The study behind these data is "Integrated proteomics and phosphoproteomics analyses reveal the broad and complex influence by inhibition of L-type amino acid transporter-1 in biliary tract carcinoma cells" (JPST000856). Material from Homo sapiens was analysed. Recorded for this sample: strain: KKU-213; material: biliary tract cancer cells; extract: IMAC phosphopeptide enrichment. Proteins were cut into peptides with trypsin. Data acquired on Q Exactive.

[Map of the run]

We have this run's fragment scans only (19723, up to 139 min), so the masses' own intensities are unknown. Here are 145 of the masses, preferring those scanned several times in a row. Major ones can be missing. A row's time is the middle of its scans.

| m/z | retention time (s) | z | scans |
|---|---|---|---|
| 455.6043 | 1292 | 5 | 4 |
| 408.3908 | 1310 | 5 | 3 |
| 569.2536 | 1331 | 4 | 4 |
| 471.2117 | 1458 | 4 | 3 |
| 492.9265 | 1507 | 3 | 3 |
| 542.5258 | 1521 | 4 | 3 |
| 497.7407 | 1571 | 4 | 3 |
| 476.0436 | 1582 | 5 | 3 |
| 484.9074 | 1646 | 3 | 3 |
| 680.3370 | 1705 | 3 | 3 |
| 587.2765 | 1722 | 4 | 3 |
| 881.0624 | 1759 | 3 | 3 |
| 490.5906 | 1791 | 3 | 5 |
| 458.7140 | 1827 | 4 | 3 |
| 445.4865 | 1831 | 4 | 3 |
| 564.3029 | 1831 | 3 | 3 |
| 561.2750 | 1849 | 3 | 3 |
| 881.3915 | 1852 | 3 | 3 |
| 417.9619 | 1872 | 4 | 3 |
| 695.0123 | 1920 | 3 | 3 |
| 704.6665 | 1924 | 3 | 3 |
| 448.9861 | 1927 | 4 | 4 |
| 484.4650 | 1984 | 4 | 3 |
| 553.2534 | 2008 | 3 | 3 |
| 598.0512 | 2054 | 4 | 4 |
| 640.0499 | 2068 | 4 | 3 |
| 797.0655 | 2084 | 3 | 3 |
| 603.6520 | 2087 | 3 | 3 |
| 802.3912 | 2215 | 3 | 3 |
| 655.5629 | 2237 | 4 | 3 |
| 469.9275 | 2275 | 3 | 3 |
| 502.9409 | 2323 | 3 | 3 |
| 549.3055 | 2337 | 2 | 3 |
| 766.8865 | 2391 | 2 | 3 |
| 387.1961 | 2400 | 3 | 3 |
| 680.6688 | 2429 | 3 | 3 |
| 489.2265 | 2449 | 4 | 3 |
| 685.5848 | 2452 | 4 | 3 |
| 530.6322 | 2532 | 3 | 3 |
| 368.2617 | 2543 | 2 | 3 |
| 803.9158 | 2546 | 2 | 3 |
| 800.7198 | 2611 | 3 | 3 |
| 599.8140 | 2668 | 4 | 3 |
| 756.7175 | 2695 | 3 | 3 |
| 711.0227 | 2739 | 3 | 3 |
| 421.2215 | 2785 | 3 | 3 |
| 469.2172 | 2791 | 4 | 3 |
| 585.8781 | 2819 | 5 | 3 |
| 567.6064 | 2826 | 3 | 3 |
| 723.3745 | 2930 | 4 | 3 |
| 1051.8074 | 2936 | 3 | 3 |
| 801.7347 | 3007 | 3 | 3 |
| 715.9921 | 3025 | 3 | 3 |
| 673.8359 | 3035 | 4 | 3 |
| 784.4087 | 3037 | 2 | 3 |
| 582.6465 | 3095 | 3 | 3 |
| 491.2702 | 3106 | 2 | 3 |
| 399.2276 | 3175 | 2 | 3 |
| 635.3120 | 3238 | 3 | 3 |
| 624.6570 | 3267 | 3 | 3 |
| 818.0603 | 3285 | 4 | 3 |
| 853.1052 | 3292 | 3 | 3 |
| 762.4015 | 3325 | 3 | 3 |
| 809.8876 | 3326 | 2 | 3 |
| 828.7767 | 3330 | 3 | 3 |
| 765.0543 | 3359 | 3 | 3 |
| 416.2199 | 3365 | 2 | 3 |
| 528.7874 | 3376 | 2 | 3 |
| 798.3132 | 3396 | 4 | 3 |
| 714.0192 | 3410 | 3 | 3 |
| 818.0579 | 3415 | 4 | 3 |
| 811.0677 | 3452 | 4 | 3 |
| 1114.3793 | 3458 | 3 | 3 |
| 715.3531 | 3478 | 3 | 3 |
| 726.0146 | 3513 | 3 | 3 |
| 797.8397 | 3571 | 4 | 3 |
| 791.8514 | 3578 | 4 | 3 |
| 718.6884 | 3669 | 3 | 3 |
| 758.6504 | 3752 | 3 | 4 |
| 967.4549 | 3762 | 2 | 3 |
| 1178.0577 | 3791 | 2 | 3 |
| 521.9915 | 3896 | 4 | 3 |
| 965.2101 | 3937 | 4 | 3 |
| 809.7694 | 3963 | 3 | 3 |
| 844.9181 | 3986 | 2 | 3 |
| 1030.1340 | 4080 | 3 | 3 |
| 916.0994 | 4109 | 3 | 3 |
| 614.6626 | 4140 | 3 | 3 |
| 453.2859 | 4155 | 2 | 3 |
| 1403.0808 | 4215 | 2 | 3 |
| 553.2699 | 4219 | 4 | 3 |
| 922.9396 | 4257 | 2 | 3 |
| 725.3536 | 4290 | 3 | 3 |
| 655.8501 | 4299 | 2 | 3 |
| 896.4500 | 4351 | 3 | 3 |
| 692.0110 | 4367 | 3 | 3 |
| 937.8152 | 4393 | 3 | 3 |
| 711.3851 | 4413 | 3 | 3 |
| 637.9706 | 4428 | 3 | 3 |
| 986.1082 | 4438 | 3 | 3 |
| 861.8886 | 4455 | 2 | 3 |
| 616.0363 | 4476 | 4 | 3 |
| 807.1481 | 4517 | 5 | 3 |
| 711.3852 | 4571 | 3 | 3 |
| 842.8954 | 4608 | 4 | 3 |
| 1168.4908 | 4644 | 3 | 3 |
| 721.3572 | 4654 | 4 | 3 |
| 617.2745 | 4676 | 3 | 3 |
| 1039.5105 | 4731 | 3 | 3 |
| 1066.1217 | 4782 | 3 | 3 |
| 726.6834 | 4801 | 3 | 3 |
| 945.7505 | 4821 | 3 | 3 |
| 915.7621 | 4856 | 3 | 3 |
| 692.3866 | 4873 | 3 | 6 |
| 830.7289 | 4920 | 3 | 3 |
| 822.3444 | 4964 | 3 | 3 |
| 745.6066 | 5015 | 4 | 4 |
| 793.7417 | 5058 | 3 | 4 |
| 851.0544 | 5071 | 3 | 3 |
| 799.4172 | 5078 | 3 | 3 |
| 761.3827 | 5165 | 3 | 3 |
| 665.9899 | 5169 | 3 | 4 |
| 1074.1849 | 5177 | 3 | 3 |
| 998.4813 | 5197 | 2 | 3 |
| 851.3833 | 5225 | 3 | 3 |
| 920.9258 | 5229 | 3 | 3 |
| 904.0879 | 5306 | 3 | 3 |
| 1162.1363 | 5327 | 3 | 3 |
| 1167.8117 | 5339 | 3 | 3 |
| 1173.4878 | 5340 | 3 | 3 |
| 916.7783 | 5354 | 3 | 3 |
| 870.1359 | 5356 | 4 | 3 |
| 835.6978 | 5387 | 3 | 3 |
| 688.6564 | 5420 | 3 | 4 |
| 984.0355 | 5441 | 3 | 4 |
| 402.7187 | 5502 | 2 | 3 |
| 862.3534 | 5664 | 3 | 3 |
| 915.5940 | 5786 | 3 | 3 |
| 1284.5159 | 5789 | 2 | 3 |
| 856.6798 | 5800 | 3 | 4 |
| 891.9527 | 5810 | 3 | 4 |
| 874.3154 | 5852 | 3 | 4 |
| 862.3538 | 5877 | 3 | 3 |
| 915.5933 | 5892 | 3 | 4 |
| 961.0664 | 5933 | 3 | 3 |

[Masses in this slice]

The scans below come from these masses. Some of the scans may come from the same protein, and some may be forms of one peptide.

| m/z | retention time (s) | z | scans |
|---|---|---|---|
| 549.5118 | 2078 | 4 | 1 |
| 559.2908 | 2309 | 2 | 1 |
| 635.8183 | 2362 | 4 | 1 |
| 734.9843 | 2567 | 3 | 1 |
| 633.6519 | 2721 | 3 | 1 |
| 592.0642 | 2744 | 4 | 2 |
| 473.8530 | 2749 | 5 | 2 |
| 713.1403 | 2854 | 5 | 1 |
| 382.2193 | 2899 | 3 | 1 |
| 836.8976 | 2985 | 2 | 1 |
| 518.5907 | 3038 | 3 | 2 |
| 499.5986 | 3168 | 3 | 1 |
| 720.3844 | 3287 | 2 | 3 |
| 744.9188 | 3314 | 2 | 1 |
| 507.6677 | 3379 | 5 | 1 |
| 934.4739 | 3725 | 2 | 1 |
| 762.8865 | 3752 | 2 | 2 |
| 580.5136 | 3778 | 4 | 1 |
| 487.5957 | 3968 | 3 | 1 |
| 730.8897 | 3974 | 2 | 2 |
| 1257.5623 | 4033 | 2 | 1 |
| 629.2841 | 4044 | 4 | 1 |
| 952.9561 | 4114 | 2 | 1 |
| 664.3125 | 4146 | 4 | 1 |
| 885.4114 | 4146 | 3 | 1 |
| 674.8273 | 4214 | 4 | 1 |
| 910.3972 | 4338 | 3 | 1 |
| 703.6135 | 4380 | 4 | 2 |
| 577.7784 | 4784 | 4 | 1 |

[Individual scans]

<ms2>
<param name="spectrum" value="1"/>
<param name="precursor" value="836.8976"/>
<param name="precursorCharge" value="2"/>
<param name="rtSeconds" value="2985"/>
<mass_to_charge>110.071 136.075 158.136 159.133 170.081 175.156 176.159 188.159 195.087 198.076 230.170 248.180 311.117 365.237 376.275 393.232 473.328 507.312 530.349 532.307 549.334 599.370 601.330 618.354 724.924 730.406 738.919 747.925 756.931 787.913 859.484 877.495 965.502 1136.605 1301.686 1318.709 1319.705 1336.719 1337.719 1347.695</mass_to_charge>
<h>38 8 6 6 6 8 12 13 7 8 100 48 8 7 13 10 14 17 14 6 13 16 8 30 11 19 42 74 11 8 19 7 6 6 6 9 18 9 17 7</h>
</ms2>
Fragment ions: 376.275 y1 +K[TMT6plex], 473.328 y2 +P, 530.349 y3 +G, 393.232 b1 +[TMT6plex]-Y, 549.334 b2 +R, 599.370 y4-H3PO4, 859.484 y6-H3PO4, 532.307 b2-NH3, 618.354 b3-H3PO4, 365.237 a1, 787.913 prec-H3PO4++, 136.075 immonium Y, 230.170 whole tag
Peptide call: [TMT6plex]-YRS[Phospho]PYS[Phospho]GPK[TMT6plex] - 0.98
Protein: RNA-binding protein 39 (RBM39, Q14498)

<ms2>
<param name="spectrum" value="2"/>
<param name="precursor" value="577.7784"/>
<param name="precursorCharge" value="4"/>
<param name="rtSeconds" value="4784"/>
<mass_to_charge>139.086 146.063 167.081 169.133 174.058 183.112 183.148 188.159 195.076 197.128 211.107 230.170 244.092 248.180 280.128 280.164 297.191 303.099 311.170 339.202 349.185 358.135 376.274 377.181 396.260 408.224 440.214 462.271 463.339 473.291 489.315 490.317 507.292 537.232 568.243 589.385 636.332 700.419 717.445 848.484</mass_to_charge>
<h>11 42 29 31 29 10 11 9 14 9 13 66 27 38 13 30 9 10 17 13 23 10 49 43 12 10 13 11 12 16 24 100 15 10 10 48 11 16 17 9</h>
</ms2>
Fragment ions: 376.274 y1 +K[TMT6plex], 490.317 y2 +N, 589.385 y3 +V, 717.445 y4 +Q, 848.484 y5 +M, 174.058 b1 +[Acetyl]-M, 303.099 b2 +E, 473.291 y2-NH3, 700.419 y4-NH3, 568.243 b5-H3PO4, 146.063 a1, 311.170 int PVN, 339.202 int PLQ, 358.135 int NEN, 440.214 int PVNE, 230.170 whole tag
Peptide call: [Acetyl]-MEVS[Phospho]PLQPVNENMQVNK[TMT6plex] - 0.99
Protein: DNA topoisomerase 2-alpha (TOP2A, P11388)

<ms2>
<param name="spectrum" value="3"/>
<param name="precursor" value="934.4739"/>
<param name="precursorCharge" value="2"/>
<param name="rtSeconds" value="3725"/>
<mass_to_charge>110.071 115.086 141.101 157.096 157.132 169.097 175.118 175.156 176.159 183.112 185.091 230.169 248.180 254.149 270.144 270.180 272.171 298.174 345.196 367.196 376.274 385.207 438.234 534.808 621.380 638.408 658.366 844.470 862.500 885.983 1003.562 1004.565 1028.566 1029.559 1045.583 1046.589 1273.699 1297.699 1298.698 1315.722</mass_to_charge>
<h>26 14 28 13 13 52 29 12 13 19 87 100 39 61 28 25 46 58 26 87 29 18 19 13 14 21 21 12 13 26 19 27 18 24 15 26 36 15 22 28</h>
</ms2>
Fragment ions: no ion series assigned
Peptide call: unidentified

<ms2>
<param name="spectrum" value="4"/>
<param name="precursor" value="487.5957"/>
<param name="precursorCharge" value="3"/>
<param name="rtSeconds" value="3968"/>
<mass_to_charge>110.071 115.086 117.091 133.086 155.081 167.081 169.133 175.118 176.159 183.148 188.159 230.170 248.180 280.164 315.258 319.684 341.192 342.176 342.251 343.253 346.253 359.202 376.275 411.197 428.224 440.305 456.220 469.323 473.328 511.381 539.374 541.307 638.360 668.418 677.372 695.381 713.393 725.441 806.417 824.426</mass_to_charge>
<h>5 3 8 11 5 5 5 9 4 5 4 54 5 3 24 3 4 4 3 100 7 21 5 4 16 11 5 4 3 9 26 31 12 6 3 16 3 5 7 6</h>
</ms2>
Fragment ions: 175.118 y1 +R, 359.202 y3 +PS, 343.253 b1 +[TMT6plex]-I, 440.305 b2 +P, 539.374 b3 +V, 668.418 b4 +E, 725.441 b5 +G, 341.192 y3-H2O, 342.176 y3-NH3, 428.224 y4-H3PO4, 541.307 y5-H3PO4, 638.360 y6-H3PO4, 319.684 y6-H3PO4++, 695.381 y7-H3PO4, 824.426 y8-H3PO4, 315.258 a1, 511.381 a3, 155.081 int GP, 230.170 whole tag
Peptide call: [TMT6plex]-IPVEGPLS[Phospho]PSR - 0.99
Protein: B-cell CLL/lymphoma 9 protein (BCL9, O00512)

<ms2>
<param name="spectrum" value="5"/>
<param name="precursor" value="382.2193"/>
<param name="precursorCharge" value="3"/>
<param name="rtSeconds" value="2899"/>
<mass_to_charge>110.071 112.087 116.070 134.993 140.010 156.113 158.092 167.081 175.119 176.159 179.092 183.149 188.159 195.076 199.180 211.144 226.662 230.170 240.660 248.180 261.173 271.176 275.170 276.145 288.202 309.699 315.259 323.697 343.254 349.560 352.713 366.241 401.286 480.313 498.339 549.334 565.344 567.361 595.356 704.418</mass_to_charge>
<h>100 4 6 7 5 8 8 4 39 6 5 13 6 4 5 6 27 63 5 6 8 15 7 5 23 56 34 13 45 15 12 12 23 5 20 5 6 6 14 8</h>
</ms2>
Fragment ions: 175.119 y1 +R, 288.202 y2 +I, 401.286 y3 +I, 498.339 y4 +P, 343.254 b1 +[TMT6plex]-I, 480.313 b2 +H, 240.660 b2++, 158.092 y1-NH3, 271.176 y2-NH3, 567.361 y5-H3PO4, 704.418 y6-H3PO4, 352.713 y6-H3PO4++, 549.334 b3-H3PO4, 275.170 b3-H3PO4++, 323.697 b4-H3PO4++, 315.259 a1, 349.560 prec-H3PO4+++, 183.149 int PI-CO, 211.144 int PI, 110.071 immonium H, 112.087 immonium R-NH3, 230.170 whole tag
Peptide call: [TMT6plex]-IHS[Phospho]PIIR - 0.99
Protein: Bromodomain-containing protein 4 (BRD4, O60885)

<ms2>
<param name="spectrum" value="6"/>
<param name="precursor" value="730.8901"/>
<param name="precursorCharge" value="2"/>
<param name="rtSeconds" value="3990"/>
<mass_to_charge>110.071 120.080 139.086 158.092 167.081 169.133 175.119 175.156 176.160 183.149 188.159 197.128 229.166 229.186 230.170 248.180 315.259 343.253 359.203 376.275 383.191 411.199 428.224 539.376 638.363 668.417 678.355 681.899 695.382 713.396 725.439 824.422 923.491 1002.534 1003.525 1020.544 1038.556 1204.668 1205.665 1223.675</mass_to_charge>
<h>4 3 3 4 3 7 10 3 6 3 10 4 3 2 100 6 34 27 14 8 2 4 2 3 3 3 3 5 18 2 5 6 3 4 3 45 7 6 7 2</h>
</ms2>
The same neutral mass as scan 4, at another charge and at about the same time. Shared peaks include scan 4's b1, b3, b4, b5, y1 and y3.
Fragment ions: 175.119 y1 +R, 359.203 y3 +PS, 343.253 b1 +[TMT6plex]-I, 539.376 b3 +PV, 668.417 b4 +E, 725.439 b5 +G, 158.092 y1-NH3, 428.224 y4-H3PO4, 638.363 y6-H3PO4, 695.382 y7-H3PO4, 824.422 y8-H3PO4, 923.491 y9-H3PO4, 1020.544 y10-H3PO4, 315.259 a1, 681.899 prec-H3PO4++, 169.133 int PV-CO, 197.128 int PV, 383.191 int PVEG, 230.170 whole tag
Peptide call: [TMT6plex]-IPVEGPLS[Phospho]PSR - 0.99
Protein: B-cell CLL/lymphoma 9 protein (BCL9, O00512)

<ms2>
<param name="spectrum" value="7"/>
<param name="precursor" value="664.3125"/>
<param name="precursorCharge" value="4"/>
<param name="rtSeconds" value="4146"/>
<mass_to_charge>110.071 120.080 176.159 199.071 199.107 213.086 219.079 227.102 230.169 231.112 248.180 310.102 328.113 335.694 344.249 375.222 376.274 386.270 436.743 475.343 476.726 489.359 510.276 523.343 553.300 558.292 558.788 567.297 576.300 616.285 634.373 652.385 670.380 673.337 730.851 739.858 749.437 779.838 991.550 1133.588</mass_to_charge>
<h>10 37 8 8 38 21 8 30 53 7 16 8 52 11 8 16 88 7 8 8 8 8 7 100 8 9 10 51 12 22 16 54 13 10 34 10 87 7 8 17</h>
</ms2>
Fragment ions: 376.274 y1 +K[TMT6plex], 523.343 y2 +F, 652.385 y3 +E, 749.437 y4 +P, 375.222 y4++, 386.270 b1 +[TMT6plex]-R, 616.285 b8++, 779.838 b11++ +PDD, 634.373 y3-H2O, 670.380 b4-H3PO4, 335.694 b4-H3PO4++, 436.743 b6-H3PO4++, 476.726 b6-H2O++, 510.276 b7-H3PO4++, 1133.588 b8-H3PO4, 567.297 b8-H3PO4++, 673.337 b10-H3PO4++, 730.851 b11-H3PO4++, 199.107 int EP-CO, 213.086 int PD, 219.079 int MS, 227.102 int EP, 328.113 int PDD, 120.080 immonium F, 230.169 whole tag
Peptide call: [TMT6plex]-RSQS[Phospho]TTFNPDDMSEPEFK[TMT6plex] - 0.55; [TMT6plex]-RS[Phospho]QSTTFNPDDMSEPEFK[TMT6plex] - 0.35
Protein: Liprin-beta-1 (PPFIBP1, Q86W92)

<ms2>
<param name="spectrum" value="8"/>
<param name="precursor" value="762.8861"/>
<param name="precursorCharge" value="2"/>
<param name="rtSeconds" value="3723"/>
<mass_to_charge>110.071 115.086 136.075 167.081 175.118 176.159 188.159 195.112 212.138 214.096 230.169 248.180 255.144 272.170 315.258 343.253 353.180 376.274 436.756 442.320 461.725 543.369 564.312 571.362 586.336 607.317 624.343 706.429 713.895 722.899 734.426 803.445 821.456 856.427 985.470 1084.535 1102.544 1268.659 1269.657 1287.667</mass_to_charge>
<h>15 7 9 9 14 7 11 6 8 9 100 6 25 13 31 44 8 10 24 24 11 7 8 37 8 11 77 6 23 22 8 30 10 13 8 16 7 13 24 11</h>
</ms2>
Fragment ions: 175.118 y1 +R, 272.170 y2 +P, 624.343 y6, 343.253 b1 +[TMT6plex]-I, 442.320 b2 +V, 571.362 b3 +E, 734.426 b4 +Y, 255.144 y2-NH3, 607.317 y6-NH3, 856.427 y8-H3PO4, 985.470 y9-H3PO4, 1084.535 y10-H3PO4, 803.445 b5-H3PO4, 315.258 a1, 543.369 a3, 706.429 a4, 713.895 prec-H3PO4++, 195.112 int PP, 353.180 int PPSA, 136.075 immonium Y, 230.169 whole tag
Peptide call: [TMT6plex]-IVEYS[Phospho]PPSAPR - 0.99
Protein: Isoform 2 of Bromodomain-containing protein 1 (BRD1, O95696-2) (or a close relative)

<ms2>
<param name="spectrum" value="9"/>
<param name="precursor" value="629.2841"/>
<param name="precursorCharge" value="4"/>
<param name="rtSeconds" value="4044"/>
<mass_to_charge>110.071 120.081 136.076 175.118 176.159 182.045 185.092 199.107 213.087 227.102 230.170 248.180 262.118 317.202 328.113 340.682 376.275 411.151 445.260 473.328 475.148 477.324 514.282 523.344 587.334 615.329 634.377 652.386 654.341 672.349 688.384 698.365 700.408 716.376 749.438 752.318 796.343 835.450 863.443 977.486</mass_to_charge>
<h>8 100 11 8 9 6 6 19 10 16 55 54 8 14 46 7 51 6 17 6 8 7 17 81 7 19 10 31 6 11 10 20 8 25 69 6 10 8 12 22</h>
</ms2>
Fragment ions: 376.275 y1 +K[TMT6plex], 523.344 y2 +F, 652.386 y3 +E, 749.438 y4 +P, 317.202 b1 +[TMT6plex]-S, 445.260 b2 +Q, 634.377 y3-H2O, 514.282 b3-H3PO4, 615.329 b4-H3PO4, 716.376 b5-H3PO4, 796.343 b5-H2O, 863.443 b6-H3PO4, 977.486 b7-H3PO4, 185.092 int PD-CO, 199.107 int EP-CO, 213.087 int PD, 227.102 int EP, 262.118 int FN, 328.113 int PDD, 475.148 int PDDM[Oxidation], 120.081 immonium F, 230.170 whole tag
Peptide call: [TMT6plex]-SQS[Phospho]TTFNPDDM[Oxidation]SEPEFK[TMT6plex] - 0.85; [TMT6plex]-SQST[Phospho]TFNPDDM[Oxidation]SEPEFK[TMT6plex] - 0.10
Protein: Liprin-beta-1 (PPFIBP1, Q86W92)

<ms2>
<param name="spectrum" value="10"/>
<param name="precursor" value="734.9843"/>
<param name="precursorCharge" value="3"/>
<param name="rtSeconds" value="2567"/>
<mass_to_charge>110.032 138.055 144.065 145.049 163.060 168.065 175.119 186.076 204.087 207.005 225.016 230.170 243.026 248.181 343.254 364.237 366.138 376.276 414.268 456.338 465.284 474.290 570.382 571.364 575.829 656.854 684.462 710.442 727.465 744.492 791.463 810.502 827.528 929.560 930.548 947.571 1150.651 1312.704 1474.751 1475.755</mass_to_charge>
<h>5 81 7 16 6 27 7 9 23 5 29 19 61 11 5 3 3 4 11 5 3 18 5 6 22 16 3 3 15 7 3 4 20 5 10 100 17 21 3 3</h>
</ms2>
Fragment ions: no ion series assigned
Peptide call: no peptide assigned

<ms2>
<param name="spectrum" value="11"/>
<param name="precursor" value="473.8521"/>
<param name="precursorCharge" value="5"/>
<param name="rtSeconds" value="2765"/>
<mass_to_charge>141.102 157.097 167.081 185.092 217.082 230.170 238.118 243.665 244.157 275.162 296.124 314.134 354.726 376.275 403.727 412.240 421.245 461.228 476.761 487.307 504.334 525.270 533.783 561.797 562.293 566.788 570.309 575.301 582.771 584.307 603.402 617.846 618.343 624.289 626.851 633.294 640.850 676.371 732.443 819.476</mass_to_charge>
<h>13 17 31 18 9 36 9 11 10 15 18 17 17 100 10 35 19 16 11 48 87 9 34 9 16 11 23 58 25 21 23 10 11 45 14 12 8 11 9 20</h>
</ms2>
Fragment ions: 376.275 y1 +K[TMT6plex], 504.334 y2 +Q, 603.402 y3 +V, 732.443 y4 +E, 819.476 y5 +S, 461.228 b5++, 582.771 b7++ +EN, 633.294 b8++ +T, 487.307 y2-NH3, 244.157 y2-NH3++, 354.726 b4-H3PO4++, 412.240 b5-H3PO4++, 476.761 b6-H3PO4++, 533.783 b7-H3PO4++, 584.307 b8-H3PO4++, 624.289 b8-H2O++, 640.850 b9-H3PO4++, 676.371 b10-H3PO4++, 157.097 int PS-CO, 167.081 int PS-H2O, 185.092 int PS, 217.082 int SE, 296.124 int PSE-H2O, 314.134 int PSE, 230.170 whole tag
Peptide call: [TMT6plex]-RRPS[Phospho]DENTIAPSEVQK[TMT6plex] - 0.99
Protein: Liprin-beta-1 (PPFIBP1, Q86W92)

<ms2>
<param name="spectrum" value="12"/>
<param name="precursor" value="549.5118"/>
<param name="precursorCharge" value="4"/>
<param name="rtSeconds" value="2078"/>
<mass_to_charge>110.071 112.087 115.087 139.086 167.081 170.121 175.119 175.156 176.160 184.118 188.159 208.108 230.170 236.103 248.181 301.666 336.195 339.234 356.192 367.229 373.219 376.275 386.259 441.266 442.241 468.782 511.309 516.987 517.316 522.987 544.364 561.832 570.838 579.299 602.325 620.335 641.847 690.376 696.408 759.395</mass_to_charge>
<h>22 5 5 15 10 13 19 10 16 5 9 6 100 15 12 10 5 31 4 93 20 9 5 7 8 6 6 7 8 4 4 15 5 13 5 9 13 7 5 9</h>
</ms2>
Fragment ions: 175.119 y1 +R, 373.219 y3 +PT, 367.229 b1 +[TMT6plex]-H, 184.118 b1++, 356.192 y3-NH3, 442.241 y4-H3PO4, 579.299 y5-H3PO4, 468.782 y6-H3PO4++, 561.832 y8-H3PO4++, 641.847 y9-H3PO4++, 690.376 y10-H3PO4++, 620.335 b4-H3PO4, 339.234 a1, 544.364 int SVK[TMT6plex], 110.071 immonium H, 112.087 immonium R-NH3, 230.170 whole tag
Peptide call: [TMT6plex]-HPSS[Phospho]PC[Carbamidomethyl]SVK[TMT6plex]HS[Phospho]PTR - 0.85; [TMT6plex]-HPS[Phospho]SPC[Carbamidomethyl]SVK[TMT6plex]HS[Phospho]PTR - 0.15
Protein: Isoform 2 of Bromodomain-containing protein 1 (BRD1, O95696-2) (or a close relative)

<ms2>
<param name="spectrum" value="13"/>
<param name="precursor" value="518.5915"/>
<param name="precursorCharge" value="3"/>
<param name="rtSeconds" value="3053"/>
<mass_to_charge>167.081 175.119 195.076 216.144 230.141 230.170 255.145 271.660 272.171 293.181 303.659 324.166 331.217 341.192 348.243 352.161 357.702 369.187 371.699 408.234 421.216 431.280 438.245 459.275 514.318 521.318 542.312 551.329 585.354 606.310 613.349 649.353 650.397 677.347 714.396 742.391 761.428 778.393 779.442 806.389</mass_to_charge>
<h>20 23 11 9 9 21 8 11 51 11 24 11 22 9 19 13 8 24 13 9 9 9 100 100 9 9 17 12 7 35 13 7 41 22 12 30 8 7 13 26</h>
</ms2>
Fragment ions: 175.119 y1 +R, 272.171 y2 +P, 331.217 b1 +[TMT6plex]-T, 459.275 b2 +Q, 606.310 b3 +M[Oxidation], 677.347 b4 +A, 806.389 b5 +E, 255.145 y2-NH3, 341.192 y3-H3PO4, 438.245 y4-H3PO4, 551.329 y5-H3PO4, 650.397 y6-H3PO4, 779.442 y7-H3PO4, 542.312 b3-CH4SO, 613.349 b4-CH4SO, 742.391 b5-CH4SO, 431.280 a2, 649.353 a4, 778.393 a5, 230.170 whole tag
Peptide call: [TMT6plex]-TQM[Oxidation]AEVLPS[Phospho]PR - 0.99
Protein: DNA topoisomerase 2-alpha (TOP2A, P11388)

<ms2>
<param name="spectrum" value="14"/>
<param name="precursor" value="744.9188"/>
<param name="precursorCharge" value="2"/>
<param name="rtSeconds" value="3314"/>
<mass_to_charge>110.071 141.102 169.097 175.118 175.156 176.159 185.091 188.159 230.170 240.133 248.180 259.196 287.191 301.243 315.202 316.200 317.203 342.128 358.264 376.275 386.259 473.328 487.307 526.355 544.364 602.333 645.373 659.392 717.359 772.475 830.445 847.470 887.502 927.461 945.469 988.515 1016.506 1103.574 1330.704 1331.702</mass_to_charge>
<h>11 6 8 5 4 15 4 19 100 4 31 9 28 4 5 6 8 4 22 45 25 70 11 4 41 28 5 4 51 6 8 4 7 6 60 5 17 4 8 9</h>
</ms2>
Fragment ions: 376.275 y1 +K[TMT6plex], 473.328 y2 +P, 544.364 y3 +A, 659.392 y4 +D, 772.475 y5 +L, 887.502 y6 +D, 1103.574 y8 +TD, 287.191 b1 +[TMT6plex]-G, 386.259 b2 +V, 487.307 b3 +T, 602.333 b4 +D, 717.359 b5 +D, 830.445 b6 +L, 945.469 b7 +D, 1016.506 b8 +A, 526.355 y3-H2O, 927.461 b7-H2O, 259.196 a1, 358.264 a2, 988.515 a8, 141.102 int AP-CO, 169.097 int AP, 230.170 whole tag
Peptide call: [TMT6plex]-GVTDDLDAPK[TMT6plex] - 0.99
Protein: ATP-dependent RNA helicase DDX50 (DDX50, Q9BQ39)

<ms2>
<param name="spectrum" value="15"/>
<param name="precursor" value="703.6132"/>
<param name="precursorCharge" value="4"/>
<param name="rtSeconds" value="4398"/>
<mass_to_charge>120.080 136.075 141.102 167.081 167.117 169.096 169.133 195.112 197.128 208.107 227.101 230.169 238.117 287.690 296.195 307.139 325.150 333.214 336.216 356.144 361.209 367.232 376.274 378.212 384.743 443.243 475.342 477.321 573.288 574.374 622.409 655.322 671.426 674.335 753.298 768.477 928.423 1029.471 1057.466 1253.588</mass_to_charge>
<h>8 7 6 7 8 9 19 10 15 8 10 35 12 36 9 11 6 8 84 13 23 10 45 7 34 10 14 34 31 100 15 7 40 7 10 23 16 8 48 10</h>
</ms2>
Fragment ions: 376.274 y1 +K[TMT6plex], 477.321 y2 +T, 574.374 y3 +P, 287.690 y3++, 671.426 y4 +P, 336.216 y4++, 768.477 y5 +P, 384.743 y5++, 361.209 b1 +[TMT6plex]-M, 573.288 b3 +PD, 928.423 b6 +EPE, 1057.466 b7 +E, 1253.588 b9 +PV, 333.214 a1, 1029.471 a7, 141.102 int PA-CO, 167.117 int PP-CO, 169.096 int PA, 169.133 int PV-CO, 195.112 int PP, 197.128 int PV, 227.101 int EP, 296.195 int PVV, 356.144 int EPE, 367.232 int PVVA, 230.169 whole tag
Peptide call: [TMT6plex]-MPDEPEEPVVAVSS[Phospho]PAVPPPTK[TMT6plex] - 0.70; [TMT6plex]-MPDEPEEPVVAVS[Phospho]SPAVPPPTK[TMT6plex] - 0.20
Protein: Bromodomain-containing protein 4 (BRD4, O60885)

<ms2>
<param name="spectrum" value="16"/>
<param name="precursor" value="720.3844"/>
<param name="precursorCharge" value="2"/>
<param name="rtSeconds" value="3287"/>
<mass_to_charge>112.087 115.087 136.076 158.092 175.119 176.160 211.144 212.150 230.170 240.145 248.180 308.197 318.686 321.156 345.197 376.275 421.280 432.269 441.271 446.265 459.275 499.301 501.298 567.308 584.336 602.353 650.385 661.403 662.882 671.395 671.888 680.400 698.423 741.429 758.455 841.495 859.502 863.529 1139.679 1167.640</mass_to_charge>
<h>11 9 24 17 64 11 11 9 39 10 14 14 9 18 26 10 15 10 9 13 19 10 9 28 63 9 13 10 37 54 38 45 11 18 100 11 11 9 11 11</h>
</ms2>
Fragment ions: 175.119 y1 +R, 661.403 y5, 758.455 y6 +P, 345.197 b1 +[TMT6plex]-D, 501.298 b2 +R, 158.092 y1-NH3, 321.156 y2-NH3, 741.429 y6-NH3, 841.495 y7-H3PO4, 499.301 y8-H3PO4++, 584.336 b3-H3PO4, 446.265 b6-H3PO4++, 671.395 prec-H3PO4++, 211.144 int PL, 308.197 int PPL, 421.280 int PPLL, 112.087 immonium R-NH3, 136.076 immonium Y, 230.170 whole tag
Peptide call: [TMT6plex]-DRT[Phospho]PPLLYR - 0.99
Protein: RNA-binding protein 15 (RBM15, Q96T37)

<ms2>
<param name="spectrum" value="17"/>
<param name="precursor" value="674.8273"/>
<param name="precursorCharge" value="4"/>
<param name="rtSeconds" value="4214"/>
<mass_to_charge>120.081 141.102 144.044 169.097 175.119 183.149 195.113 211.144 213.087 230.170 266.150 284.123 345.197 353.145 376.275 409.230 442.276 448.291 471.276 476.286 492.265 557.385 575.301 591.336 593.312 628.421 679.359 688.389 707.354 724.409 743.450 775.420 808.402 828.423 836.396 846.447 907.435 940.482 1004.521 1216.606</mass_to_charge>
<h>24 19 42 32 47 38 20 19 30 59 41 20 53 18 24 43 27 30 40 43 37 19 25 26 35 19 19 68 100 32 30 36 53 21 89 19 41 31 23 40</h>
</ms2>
Fragment ions: 175.119 y1 +R, 409.230 y3 +PH, 345.197 b1 +[TMT6plex]-D, 492.265 b2 +F, 593.312 b3 +T, 707.354 b4 +N, 836.396 b5 +E, 907.435 b6 +A, 591.336 y5-H3PO4, 688.389 y6-H3PO4, 775.420 y7-H3PO4, 1004.521 y10-H3PO4, 1216.606 y12-H3PO4, 575.301 b3-H2O, 679.359 a4, 808.402 a5, 141.102 int AP-CO, 169.097 int AP, 183.149 int PL-CO, 195.113 int PP, 211.144 int PL, 213.087 int PD, 266.150 int APP, 284.123 int PDA, 476.286 int PPAPL, 120.081 immonium F, 230.170 whole tag
Peptide call: [TMT6plex]-DFTNEAPPAPLPDASASPLS[Phospho]PHR - 0.99
Protein: Myosin phosphatase Rho-interacting protein (MPRIP, Q6WCQ1)

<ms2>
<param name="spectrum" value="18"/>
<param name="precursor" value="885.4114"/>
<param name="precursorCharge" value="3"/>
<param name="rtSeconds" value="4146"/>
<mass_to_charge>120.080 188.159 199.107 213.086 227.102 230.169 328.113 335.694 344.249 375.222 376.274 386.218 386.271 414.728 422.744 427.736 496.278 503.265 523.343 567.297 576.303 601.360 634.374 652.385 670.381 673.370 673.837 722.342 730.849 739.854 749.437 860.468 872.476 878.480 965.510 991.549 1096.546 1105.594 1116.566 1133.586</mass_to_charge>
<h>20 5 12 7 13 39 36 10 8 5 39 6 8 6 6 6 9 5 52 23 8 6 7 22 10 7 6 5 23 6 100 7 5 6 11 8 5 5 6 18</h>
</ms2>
Relative to scan 9, the neutral mass is about 140.11 Da heavier. The peaks in common include scan 9's y1, y2, y3 and y4.
Fragment ions: 376.274 y1 +K[TMT6plex], 523.343 y2 +F, 652.385 y3 +E, 749.437 y4 +P, 375.222 y4++, 878.480 y5 +E, 965.510 y6 +S, 1096.546 y7 +M, 386.271 b1 +[TMT6plex]-R, 601.360 b3 +SQ, 634.374 y3-H2O, 860.468 y5-H2O, 670.381 b4-H3PO4, 335.694 b4-H3PO4++, 386.218 b5-H3PO4++, 872.476 b6-H3PO4, 1133.586 b8-H3PO4, 567.297 b8-H3PO4++, 730.849 b11-H3PO4++, 199.107 int EP-CO, 213.086 int PD, 227.102 int EP, 328.113 int PDD, 120.080 immonium F, 230.169 whole tag
Peptide call: [TMT6plex]-RSQS[Phospho]TTFNPDDMSEPEFK[TMT6plex] - 0.85; [TMT6plex]-RS[Phospho]QSTTFNPDDMSEPEFK[TMT6plex] - 0.05
Protein: Liprin-beta-1 (PPFIBP1, Q86W92)

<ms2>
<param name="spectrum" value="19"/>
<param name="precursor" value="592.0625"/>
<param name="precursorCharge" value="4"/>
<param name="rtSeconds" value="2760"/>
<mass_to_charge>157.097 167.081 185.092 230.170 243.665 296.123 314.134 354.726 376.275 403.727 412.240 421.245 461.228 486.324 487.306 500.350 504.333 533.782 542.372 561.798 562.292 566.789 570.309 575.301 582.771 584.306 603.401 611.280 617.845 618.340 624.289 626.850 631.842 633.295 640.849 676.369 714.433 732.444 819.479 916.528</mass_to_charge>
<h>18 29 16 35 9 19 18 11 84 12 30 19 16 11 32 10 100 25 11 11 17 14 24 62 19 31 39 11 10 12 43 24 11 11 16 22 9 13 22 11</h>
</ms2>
Same neutral mass as scan 11, in a different charge state and at about the same time. Recurring here: that scan's b5++, b7++, b8++, y1, y2, y3, y4 and y5.
Fragment ions: 376.275 y1 +K[TMT6plex], 504.333 y2 +Q, 603.401 y3 +V, 732.444 y4 +E, 819.479 y5 +S, 916.528 y6 +P, 542.372 b2 +[TMT6plex]-RR, 461.228 b5++ +PS[Phospho]D, 582.771 b7++ +EN, 633.295 b8++ +T, 486.324 y2-H2O, 487.306 y2-NH3, 714.433 y4-H2O, 354.726 b4-H3PO4++, 412.240 b5-H3PO4++, 533.782 b7-H3PO4++, 584.306 b8-H3PO4++, 624.289 b8-H2O++, 640.849 b9-H3PO4++, 676.369 b10-H3PO4++, 157.097 int PS-CO, 167.081 int PS-H2O, 185.092 int PS, 296.123 int PSE-H2O, 314.134 int PSE, 230.170 whole tag
Peptide call: [TMT6plex]-RRPS[Phospho]DENTIAPSEVQK[TMT6plex] - 0.99
Protein: Liprin-beta-1 (PPFIBP1, Q86W92)

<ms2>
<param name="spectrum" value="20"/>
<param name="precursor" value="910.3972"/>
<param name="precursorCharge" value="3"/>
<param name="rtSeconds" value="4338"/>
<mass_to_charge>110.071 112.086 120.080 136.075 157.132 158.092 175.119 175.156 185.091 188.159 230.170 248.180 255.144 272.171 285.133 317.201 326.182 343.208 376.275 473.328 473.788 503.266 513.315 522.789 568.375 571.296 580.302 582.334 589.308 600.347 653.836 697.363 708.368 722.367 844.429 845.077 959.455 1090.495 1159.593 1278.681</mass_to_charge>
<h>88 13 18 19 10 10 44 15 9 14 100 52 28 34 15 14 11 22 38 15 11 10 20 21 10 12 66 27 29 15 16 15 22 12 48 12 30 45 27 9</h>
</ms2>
Fragment ions: 175.119 y1 +R, 272.171 y2 +P, 343.208 y3 +A, 513.315 y5 +AV, 317.201 b1 +[TMT6plex]-S, 158.092 y1-NH3, 255.144 y2-NH3, 326.182 y3-NH3, 582.334 y6-H3PO4, 697.363 y7-H3PO4, 844.429 y8-H3PO4, 959.455 y9-H3PO4, 1090.495 y10-H3PO4, 522.789 b6-H3PO4++, 1159.593 b7-H3PO4, 580.302 b7-H3PO4++, 653.836 b8-H3PO4++, 722.367 b9-H3PO4++, 285.133 int FH, 110.071 immonium H, 112.086 immonium R-NH3, 120.080 immonium F, 230.170 whole tag
Peptide call: [TMT6plex]-SK[TMT6plex]GES[Phospho]DDFHMDFDS[Phospho]AVAPR - 0.85; [TMT6plex]-S[Phospho]K[TMT6plex]GESDDFHMDFDS[Phospho]AVAPR - 0.10
Protein: DNA topoisomerase 2-alpha (TOP2A, P11388)

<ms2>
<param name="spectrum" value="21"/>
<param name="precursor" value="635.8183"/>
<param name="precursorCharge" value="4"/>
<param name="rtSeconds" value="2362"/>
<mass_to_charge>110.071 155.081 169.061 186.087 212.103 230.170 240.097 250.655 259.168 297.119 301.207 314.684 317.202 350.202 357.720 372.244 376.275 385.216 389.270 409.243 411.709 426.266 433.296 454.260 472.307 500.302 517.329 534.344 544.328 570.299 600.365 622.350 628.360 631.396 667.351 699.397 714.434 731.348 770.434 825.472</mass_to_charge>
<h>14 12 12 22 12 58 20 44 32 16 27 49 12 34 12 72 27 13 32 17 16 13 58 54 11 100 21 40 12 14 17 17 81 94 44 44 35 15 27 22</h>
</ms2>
Fragment ions: 376.275 y1 +K[TMT6plex], 433.296 y2 +G, 534.344 y3 +T, 631.396 y4 +P, 301.207 b1 +[TMT6plex]-A, 372.244 b2 +A, 500.302 b3 +Q, 628.360 b4 +Q, 699.397 b5 +A, 770.434 b6 +A, 714.434 y5-H3PO4, 357.720 y5-H3PO4++, 472.307 a3, 600.365 a4, 186.087 int GQ, 230.170 whole tag
Peptide call: [TMT6plex]-AAQQAASSSGQGQQAQT[Phospho]PTGK[TMT6plex] - 0.95
Protein: Casein kinase I isoform alpha (CSNK1A1, P48729)

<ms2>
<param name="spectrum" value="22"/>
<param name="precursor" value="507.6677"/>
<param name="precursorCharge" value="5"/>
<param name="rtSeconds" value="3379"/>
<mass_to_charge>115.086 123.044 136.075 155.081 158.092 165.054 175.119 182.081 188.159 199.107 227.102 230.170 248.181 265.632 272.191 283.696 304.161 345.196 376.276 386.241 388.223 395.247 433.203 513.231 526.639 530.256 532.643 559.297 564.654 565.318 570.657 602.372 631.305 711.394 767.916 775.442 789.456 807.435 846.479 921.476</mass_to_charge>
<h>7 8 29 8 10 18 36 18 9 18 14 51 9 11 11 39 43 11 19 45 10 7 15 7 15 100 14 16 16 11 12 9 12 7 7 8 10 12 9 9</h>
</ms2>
Fragment ions: 175.119 y1 +R, 304.161 y2 +E, 433.203 y3 +E, 530.256 y4 +P, 265.632 y4++, 631.305 y5 +T, 345.196 b1 +[TMT6plex]-D, 559.297 b10+++, 158.092 y1-NH3, 513.231 y4-NH3, 386.241 b3-H3PO4++, 789.456 b10-H3PO4++, 846.479 b11-H3PO4++, 199.107 int TP, 227.102 int EP, 230.170 whole tag
Peptide call: [TMT6plex]-DK[TMT6plex]S[Phospho]PVREPIDNLTPEER via the M+1 peak - 0.99
Protein: RNA-binding protein 39 (RBM39, Q14498)

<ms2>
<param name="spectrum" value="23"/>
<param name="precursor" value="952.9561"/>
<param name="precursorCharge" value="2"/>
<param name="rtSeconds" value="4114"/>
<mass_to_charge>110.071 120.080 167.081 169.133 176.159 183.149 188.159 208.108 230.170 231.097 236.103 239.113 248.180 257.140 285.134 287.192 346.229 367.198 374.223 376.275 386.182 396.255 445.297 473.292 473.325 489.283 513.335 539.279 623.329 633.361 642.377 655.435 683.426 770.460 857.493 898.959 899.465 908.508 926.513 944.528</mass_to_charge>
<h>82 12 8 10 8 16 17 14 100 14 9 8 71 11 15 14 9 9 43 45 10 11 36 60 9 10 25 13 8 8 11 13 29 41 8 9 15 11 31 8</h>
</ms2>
Fragment ions: 231.097 y2 +PD, 287.192 b1 +[TMT6plex]-G, 374.223 b2 +S, 473.292 b3 +V, 683.426 b5 +PL, 770.460 b6 +S, 857.493 b7 +S, 944.528 b8 +S, 926.513 b8-H2O, 346.229 a2, 445.297 a3, 655.435 a5, 257.140 int HF-CO, 285.134 int HF, 110.071 immonium H, 120.080 immonium F, 230.170 whole tag
Peptide call: [TMT6plex]-GSVPLSSSPPAT[Phospho]HFPD - 0.90; [TMT6plex]-GSVPLSSS[Phospho]PPATHFPD - 0.05
Protein: DNA topoisomerase 2-alpha (TOP2A, P11388)

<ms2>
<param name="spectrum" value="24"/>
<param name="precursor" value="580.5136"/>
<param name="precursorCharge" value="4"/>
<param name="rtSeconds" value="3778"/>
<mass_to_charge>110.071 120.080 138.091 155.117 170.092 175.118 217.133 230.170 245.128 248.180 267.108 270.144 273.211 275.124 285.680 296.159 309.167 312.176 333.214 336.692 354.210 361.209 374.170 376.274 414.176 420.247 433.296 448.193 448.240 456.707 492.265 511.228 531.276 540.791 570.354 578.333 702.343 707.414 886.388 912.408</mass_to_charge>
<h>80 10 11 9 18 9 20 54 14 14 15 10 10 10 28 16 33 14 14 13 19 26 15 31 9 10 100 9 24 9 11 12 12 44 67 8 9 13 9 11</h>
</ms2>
Fragment ions: 376.274 y1 +K[TMT6plex], 433.296 y2 +G, 570.354 y3 +H, 285.680 y3++, 707.414 y4 +H, 354.210 y4++, 492.265 y6++ +FE, 540.791 y7++ +P, 361.209 b1 +[TMT6plex]-M, 448.240 b2 +S, 531.276 b3-H3PO4, 333.214 a1, 420.247 a2, 217.133 int PF-CO, 245.128 int PF, 267.108 int EH, 275.124 int HH, 374.170 int PFE, 414.176 int FEH, 511.228 int PFEH, 110.071 immonium H, 120.080 immonium F, 230.170 whole tag
Peptide call: [TMT6plex]-MST[Phospho]SQNS[Phospho]IPFEHHGK[TMT6plex] via the M+1 peak - 0.30; [TMT6plex]-MSTS[Phospho]QNS[Phospho]IPFEHHGK[TMT6plex] via the M+1 peak - 0.25; [TMT6plex]-MST[Phospho]S[Phospho]QNSIPFEHHGK[TMT6plex] via the M+1 peak - 0.15; [TMT6plex]-MSTS[Phospho]QN[Deamidated]S[Phospho]IPFEHHGK[TMT6plex] - 0.15
Protein: Isoform 2 of Casein kinase I isoform delta (CSNK1D, P48730-2)

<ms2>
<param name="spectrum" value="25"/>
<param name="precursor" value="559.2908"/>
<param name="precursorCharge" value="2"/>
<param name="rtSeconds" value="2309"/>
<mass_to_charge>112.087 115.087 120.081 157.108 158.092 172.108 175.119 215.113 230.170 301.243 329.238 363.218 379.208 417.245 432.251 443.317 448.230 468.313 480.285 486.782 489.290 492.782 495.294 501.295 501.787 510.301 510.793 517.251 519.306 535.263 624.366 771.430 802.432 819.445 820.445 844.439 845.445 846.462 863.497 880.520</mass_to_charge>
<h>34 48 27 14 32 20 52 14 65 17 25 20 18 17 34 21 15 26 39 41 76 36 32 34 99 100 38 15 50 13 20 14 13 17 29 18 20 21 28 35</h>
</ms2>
Fragment ions: 175.119 y1 +R, 379.208 y3 +FG, 329.238 b1 +[TMT6plex]-V, 157.108 y1-H2O, 158.092 y1-NH3, 215.113 y2-NH3, 448.230 y4-H3PO4, 535.263 y5-H3PO4, 468.313 b2-NH3, 301.243 a1, 510.301 prec-H3PO4++, 112.087 immonium R-NH3, 120.081 immonium F, 230.170 whole tag
Peptide call: [TMT6plex]-VRSS[Phospho]FGR - 0.85; [TMT6plex]-VRS[Phospho]SFGR - 0.15
Protein: Liprin-beta-1 (PPFIBP1, Q86W92)

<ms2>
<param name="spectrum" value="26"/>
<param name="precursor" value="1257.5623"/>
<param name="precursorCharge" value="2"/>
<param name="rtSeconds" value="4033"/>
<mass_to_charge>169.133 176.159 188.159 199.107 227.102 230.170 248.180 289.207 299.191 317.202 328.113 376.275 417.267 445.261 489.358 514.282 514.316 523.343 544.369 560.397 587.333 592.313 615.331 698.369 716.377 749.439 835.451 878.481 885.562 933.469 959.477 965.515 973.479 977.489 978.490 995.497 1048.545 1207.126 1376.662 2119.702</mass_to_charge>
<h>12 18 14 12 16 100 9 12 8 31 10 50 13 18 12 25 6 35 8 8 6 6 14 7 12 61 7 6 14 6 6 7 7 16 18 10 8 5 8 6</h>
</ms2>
Same neutral mass as scan 9, at another charge and at about the same time. Recurring here: that scan's b1, b2, y1, y2 and y4.
Fragment ions: 376.275 y1 +K[TMT6plex], 523.343 y2 +F, 749.439 y4 +PE, 878.481 y5 +E, 965.515 y6 +S, 317.202 b1 +[TMT6plex]-S, 445.261 b2 +Q, 1048.545 y7-CH4SO, 514.282 b3-H3PO4, 615.331 b4-H3PO4, 716.377 b5-H3PO4, 977.489 b7-H3PO4, 289.207 a1, 417.267 a2, 199.107 int EP-CO, 227.102 int EP, 328.113 int PDD, 230.170 whole tag, 978.490 b7-H3PO4 13C
Peptide call: [TMT6plex]-SQS[Phospho]TTFNPDDM[Oxidation]SEPEFK[TMT6plex] - 0.75; [TMT6plex]-SQST[Phospho]TFNPDDM[Oxidation]SEPEFK[TMT6plex] - 0.15; [TMT6plex]-SQSTT[Phospho]FNPDDM[Oxidation]SEPEFK[TMT6plex] - 0.10
Protein: Liprin-beta-1 (PPFIBP1, Q86W92)

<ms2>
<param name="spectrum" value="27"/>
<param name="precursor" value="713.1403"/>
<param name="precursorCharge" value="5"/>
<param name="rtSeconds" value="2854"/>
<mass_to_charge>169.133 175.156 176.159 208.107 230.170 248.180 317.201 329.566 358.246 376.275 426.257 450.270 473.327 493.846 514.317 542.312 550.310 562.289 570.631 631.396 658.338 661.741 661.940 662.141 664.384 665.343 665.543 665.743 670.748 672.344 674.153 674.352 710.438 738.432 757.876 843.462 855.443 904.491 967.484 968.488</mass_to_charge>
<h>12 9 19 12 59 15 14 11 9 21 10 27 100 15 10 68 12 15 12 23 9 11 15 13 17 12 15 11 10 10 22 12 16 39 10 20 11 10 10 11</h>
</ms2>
Fragment ions: 376.275 y1 +K[TMT6plex], 473.327 y2 +P, 550.310 y8-H3PO4++, 674.352 y10-H3PO4++, 450.270 b4-H3PO4++, 230.170 whole tag
Peptide call: [TMT6plex]-QS[Phospho]K[TMT6plex]DRFGLEGDEESTM[Oxidation]LEESVS[Phospho]PK[TMT6plex] - 0.30; [TMT6plex]-QSK[TMT6plex]DRFGLEGDEES[Phospho]TM[Oxidation]LEESVS[Phospho]PK[TMT6plex] - 0.10; [TMT6plex]-QSK[TMT6plex]DRFGLEGDEESTM[Oxidation]LEES[Phospho]VS[Phospho]PK[TMT6plex] - 0.05
Protein: Talin-2 (TLN2, Q9Y4G6), if the peptide is right

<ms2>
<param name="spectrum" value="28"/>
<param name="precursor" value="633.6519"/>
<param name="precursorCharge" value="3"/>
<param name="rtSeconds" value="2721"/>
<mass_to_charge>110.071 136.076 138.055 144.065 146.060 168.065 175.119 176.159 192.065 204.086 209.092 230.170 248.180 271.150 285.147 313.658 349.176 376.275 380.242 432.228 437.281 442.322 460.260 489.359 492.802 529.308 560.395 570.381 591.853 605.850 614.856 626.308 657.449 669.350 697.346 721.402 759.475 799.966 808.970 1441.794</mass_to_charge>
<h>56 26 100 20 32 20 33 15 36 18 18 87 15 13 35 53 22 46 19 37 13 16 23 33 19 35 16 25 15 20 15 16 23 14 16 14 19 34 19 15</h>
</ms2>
Fragment ions: 376.275 y1 +K[TMT6plex], 489.359 y2 +I, 560.395 y3 +A, 657.449 y4 +P, 432.228 b2 +[TMT6plex]-SD, 285.147 b3++ +H, 626.308 b4 +G, 313.658 b4++, 697.346 b5 +A, 349.176 b5++, 669.350 a5, 110.071 immonium H, 136.076 immonium Y, 230.170 whole tag
Peptide call: [TMT6plex]-SDHGAYSQS[Phospho]PAIK[TMT6plex] - 0.65; [TMT6plex]-SDHGAYS[Phospho]QSPAIK[TMT6plex] - 0.15; [TMT6plex]-SDHGAY[Phospho]SQSPAIK[TMT6plex] - 0.15
Protein: DDB1- and CUL4-associated factor 1 (DCAF1, Q9Y4B6)

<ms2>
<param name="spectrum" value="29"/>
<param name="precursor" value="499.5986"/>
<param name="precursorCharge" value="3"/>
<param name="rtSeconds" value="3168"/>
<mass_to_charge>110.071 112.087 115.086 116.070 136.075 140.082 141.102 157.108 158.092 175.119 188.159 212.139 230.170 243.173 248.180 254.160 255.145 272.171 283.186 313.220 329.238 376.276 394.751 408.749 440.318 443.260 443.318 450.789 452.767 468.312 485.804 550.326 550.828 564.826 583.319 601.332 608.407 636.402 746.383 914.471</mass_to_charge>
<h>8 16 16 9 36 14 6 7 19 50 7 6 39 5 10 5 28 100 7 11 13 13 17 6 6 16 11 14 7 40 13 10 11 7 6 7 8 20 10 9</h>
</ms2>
Fragment ions: 175.119 y1 +R, 272.171 y2 +P, 329.238 b1 +[TMT6plex]-V, 243.173 b2++ +R, 408.749 b5++ +PAY, 157.108 y1-H2O, 158.092 y1-NH3, 254.160 y2-H2O, 255.145 y2-NH3, 583.319 y5-H3PO4, 746.383 y6-H3PO4, 914.471 y8-H3PO4, 468.312 b2-NH3, 283.186 b3-NH3++, 636.402 b4-NH3, 443.260 b6-H3PO4++, 112.087 immonium R-NH3, 136.075 immonium Y, 230.170 whole tag
Peptide call: [TMT6plex]-VRPAYS[Phospho]LEPR - 0.99
Protein: RNA-binding protein 15 (RBM15, Q96T37)

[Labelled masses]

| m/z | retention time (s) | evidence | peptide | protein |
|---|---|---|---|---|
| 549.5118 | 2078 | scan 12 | [TMT6plex]-HPSS[Phospho]PC[Carbamidomethyl]SVK[TMT6plex]HS[Phospho]PTR (site uncertain) | BRD1 (or a close relative) |
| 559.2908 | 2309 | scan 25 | [TMT6plex]-VRSS[Phospho]FGR (site uncertain) | PPFIBP1 |
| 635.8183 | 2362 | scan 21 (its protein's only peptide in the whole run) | [TMT6plex]-AAQQAASSSGQGQQAQT[Phospho]PTGK[TMT6plex] | CSNK1A1 (rests on one peptide) |
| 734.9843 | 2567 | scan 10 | no label | - |
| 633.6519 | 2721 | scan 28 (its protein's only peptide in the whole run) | [TMT6plex]-SDHGAYSQS[Phospho]PAIK[TMT6plex] (site uncertain) | DCAF1 (rests on one peptide) |
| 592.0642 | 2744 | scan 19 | [TMT6plex]-RRPS[Phospho]DENTIAPSEVQK[TMT6plex] | PPFIBP1 |
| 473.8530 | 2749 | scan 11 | [TMT6plex]-RRPS[Phospho]DENTIAPSEVQK[TMT6plex] | PPFIBP1 |
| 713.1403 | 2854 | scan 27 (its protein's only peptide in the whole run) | [TMT6plex]-QS[Phospho]K[TMT6plex]DRFGLEGDEESTM[Oxidation]LEESVS[Phospho]PK[TMT6plex] (only a guess) | TLN2, if the peptide is right (rests on one peptide) |
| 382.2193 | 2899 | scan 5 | [TMT6plex]-IHS[Phospho]PIIR | BRD4 |
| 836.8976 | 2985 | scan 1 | [TMT6plex]-YRS[Phospho]PYS[Phospho]GPK[TMT6plex] | RBM39 |
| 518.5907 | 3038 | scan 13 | [TMT6plex]-TQM[Oxidation]AEVLPS[Phospho]PR | TOP2A |
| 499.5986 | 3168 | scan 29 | [TMT6plex]-VRPAYS[Phospho]LEPR | RBM15 |
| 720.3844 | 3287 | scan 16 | [TMT6plex]-DRT[Phospho]PPLLYR | RBM15 |
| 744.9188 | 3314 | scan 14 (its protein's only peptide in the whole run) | [TMT6plex]-GVTDDLDAPK[TMT6plex] | DDX50 (rests on one peptide) |
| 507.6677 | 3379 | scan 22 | [TMT6plex]-DK[TMT6plex]S[Phospho]PVREPIDNLTPEER via the M+1 peak | RBM39 |
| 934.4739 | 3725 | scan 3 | no label | - |
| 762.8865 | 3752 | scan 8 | [TMT6plex]-IVEYS[Phospho]PPSAPR | BRD1 (or a close relative) |
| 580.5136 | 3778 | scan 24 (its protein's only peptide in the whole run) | [TMT6plex]-MST[Phospho]SQNS[Phospho]IPFEHHGK[TMT6plex] via the M+1 peak (modification uncertain) | CSNK1D (rests on one peptide) |
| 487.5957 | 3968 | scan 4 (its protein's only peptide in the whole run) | [TMT6plex]-IPVEGPLS[Phospho]PSR | BCL9 (rests on one peptide) |
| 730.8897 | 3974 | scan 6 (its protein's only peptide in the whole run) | [TMT6plex]-IPVEGPLS[Phospho]PSR | BCL9 (rests on one peptide) |
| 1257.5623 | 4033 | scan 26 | [TMT6plex]-SQS[Phospho]TTFNPDDM[Oxidation]SEPEFK[TMT6plex] (site uncertain) | PPFIBP1 |
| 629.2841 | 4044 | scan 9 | [TMT6plex]-SQS[Phospho]TTFNPDDM[Oxidation]SEPEFK[TMT6plex] (site uncertain) | PPFIBP1 |
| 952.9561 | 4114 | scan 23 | [TMT6plex]-GSVPLSSSPPAT[Phospho]HFPD (site uncertain) | TOP2A |
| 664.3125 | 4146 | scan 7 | [TMT6plex]-RSQS[Phospho]TTFNPDDMSEPEFK[TMT6plex] (site uncertain) | PPFIBP1 |
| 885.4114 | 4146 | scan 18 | [TMT6plex]-RSQS[Phospho]TTFNPDDMSEPEFK[TMT6plex] (site uncertain) | PPFIBP1 |
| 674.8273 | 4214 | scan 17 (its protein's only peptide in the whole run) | [TMT6plex]-DFTNEAPPAPLPDASASPLS[Phospho]PHR | MPRIP (rests on one peptide) |
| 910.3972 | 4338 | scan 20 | [TMT6plex]-SK[TMT6plex]GES[Phospho]DDFHMDFDS[Phospho]AVAPR (site uncertain) | TOP2A |
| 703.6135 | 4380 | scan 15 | [TMT6plex]-MPDEPEEPVVAVSS[Phospho]PAVPPPTK[TMT6plex] (site uncertain) | BRD4 |
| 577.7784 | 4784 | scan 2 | [Acetyl]-MEVS[Phospho]PLQPVNENMQVNK[TMT6plex] | TOP2A |

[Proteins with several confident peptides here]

- Scans 1 and 22: 2 peptides of RNA-binding protein 39 (RBM39, Q14498). These scans cover residues 95-103 and 134-150 of its 530 residues.
- Scans 2, 13, 20 and 23: 4 peptides of DNA topoisomerase 2-alpha (TOP2A, P11388). These scans cover residues 1-17, 1205-1215, 1386-1401 and 1491-1509 of its 1531 residues.
- Scans 5 and 15: 2 peptides of Bromodomain-containing protein 4 (BRD4, O60885). These scans cover residues 457-478 and 1115-1121 of its 1362 residues.
- Scans 7, 9, 11, 18, 19, 25 and 26: 4 peptides of Liprin-beta-1 (PPFIBP1, Q86W92). These scans cover residues 521-527, 598-615 and 791-806 of its 1011 residues.
- Scans 8 and 12: 2 peptides of Isoform 2 of Bromodomain-containing protein 1 (BRD1, O95696-2). These scans cover residues 15-28 and 124-134 of its 1189 residues. Each could also come from a close relative.
- Scans 16 and 29: 2 peptides of RNA-binding protein 15 (RBM15, Q96T37). These scans cover residues 339-348 and 566-574 of its 977 residues.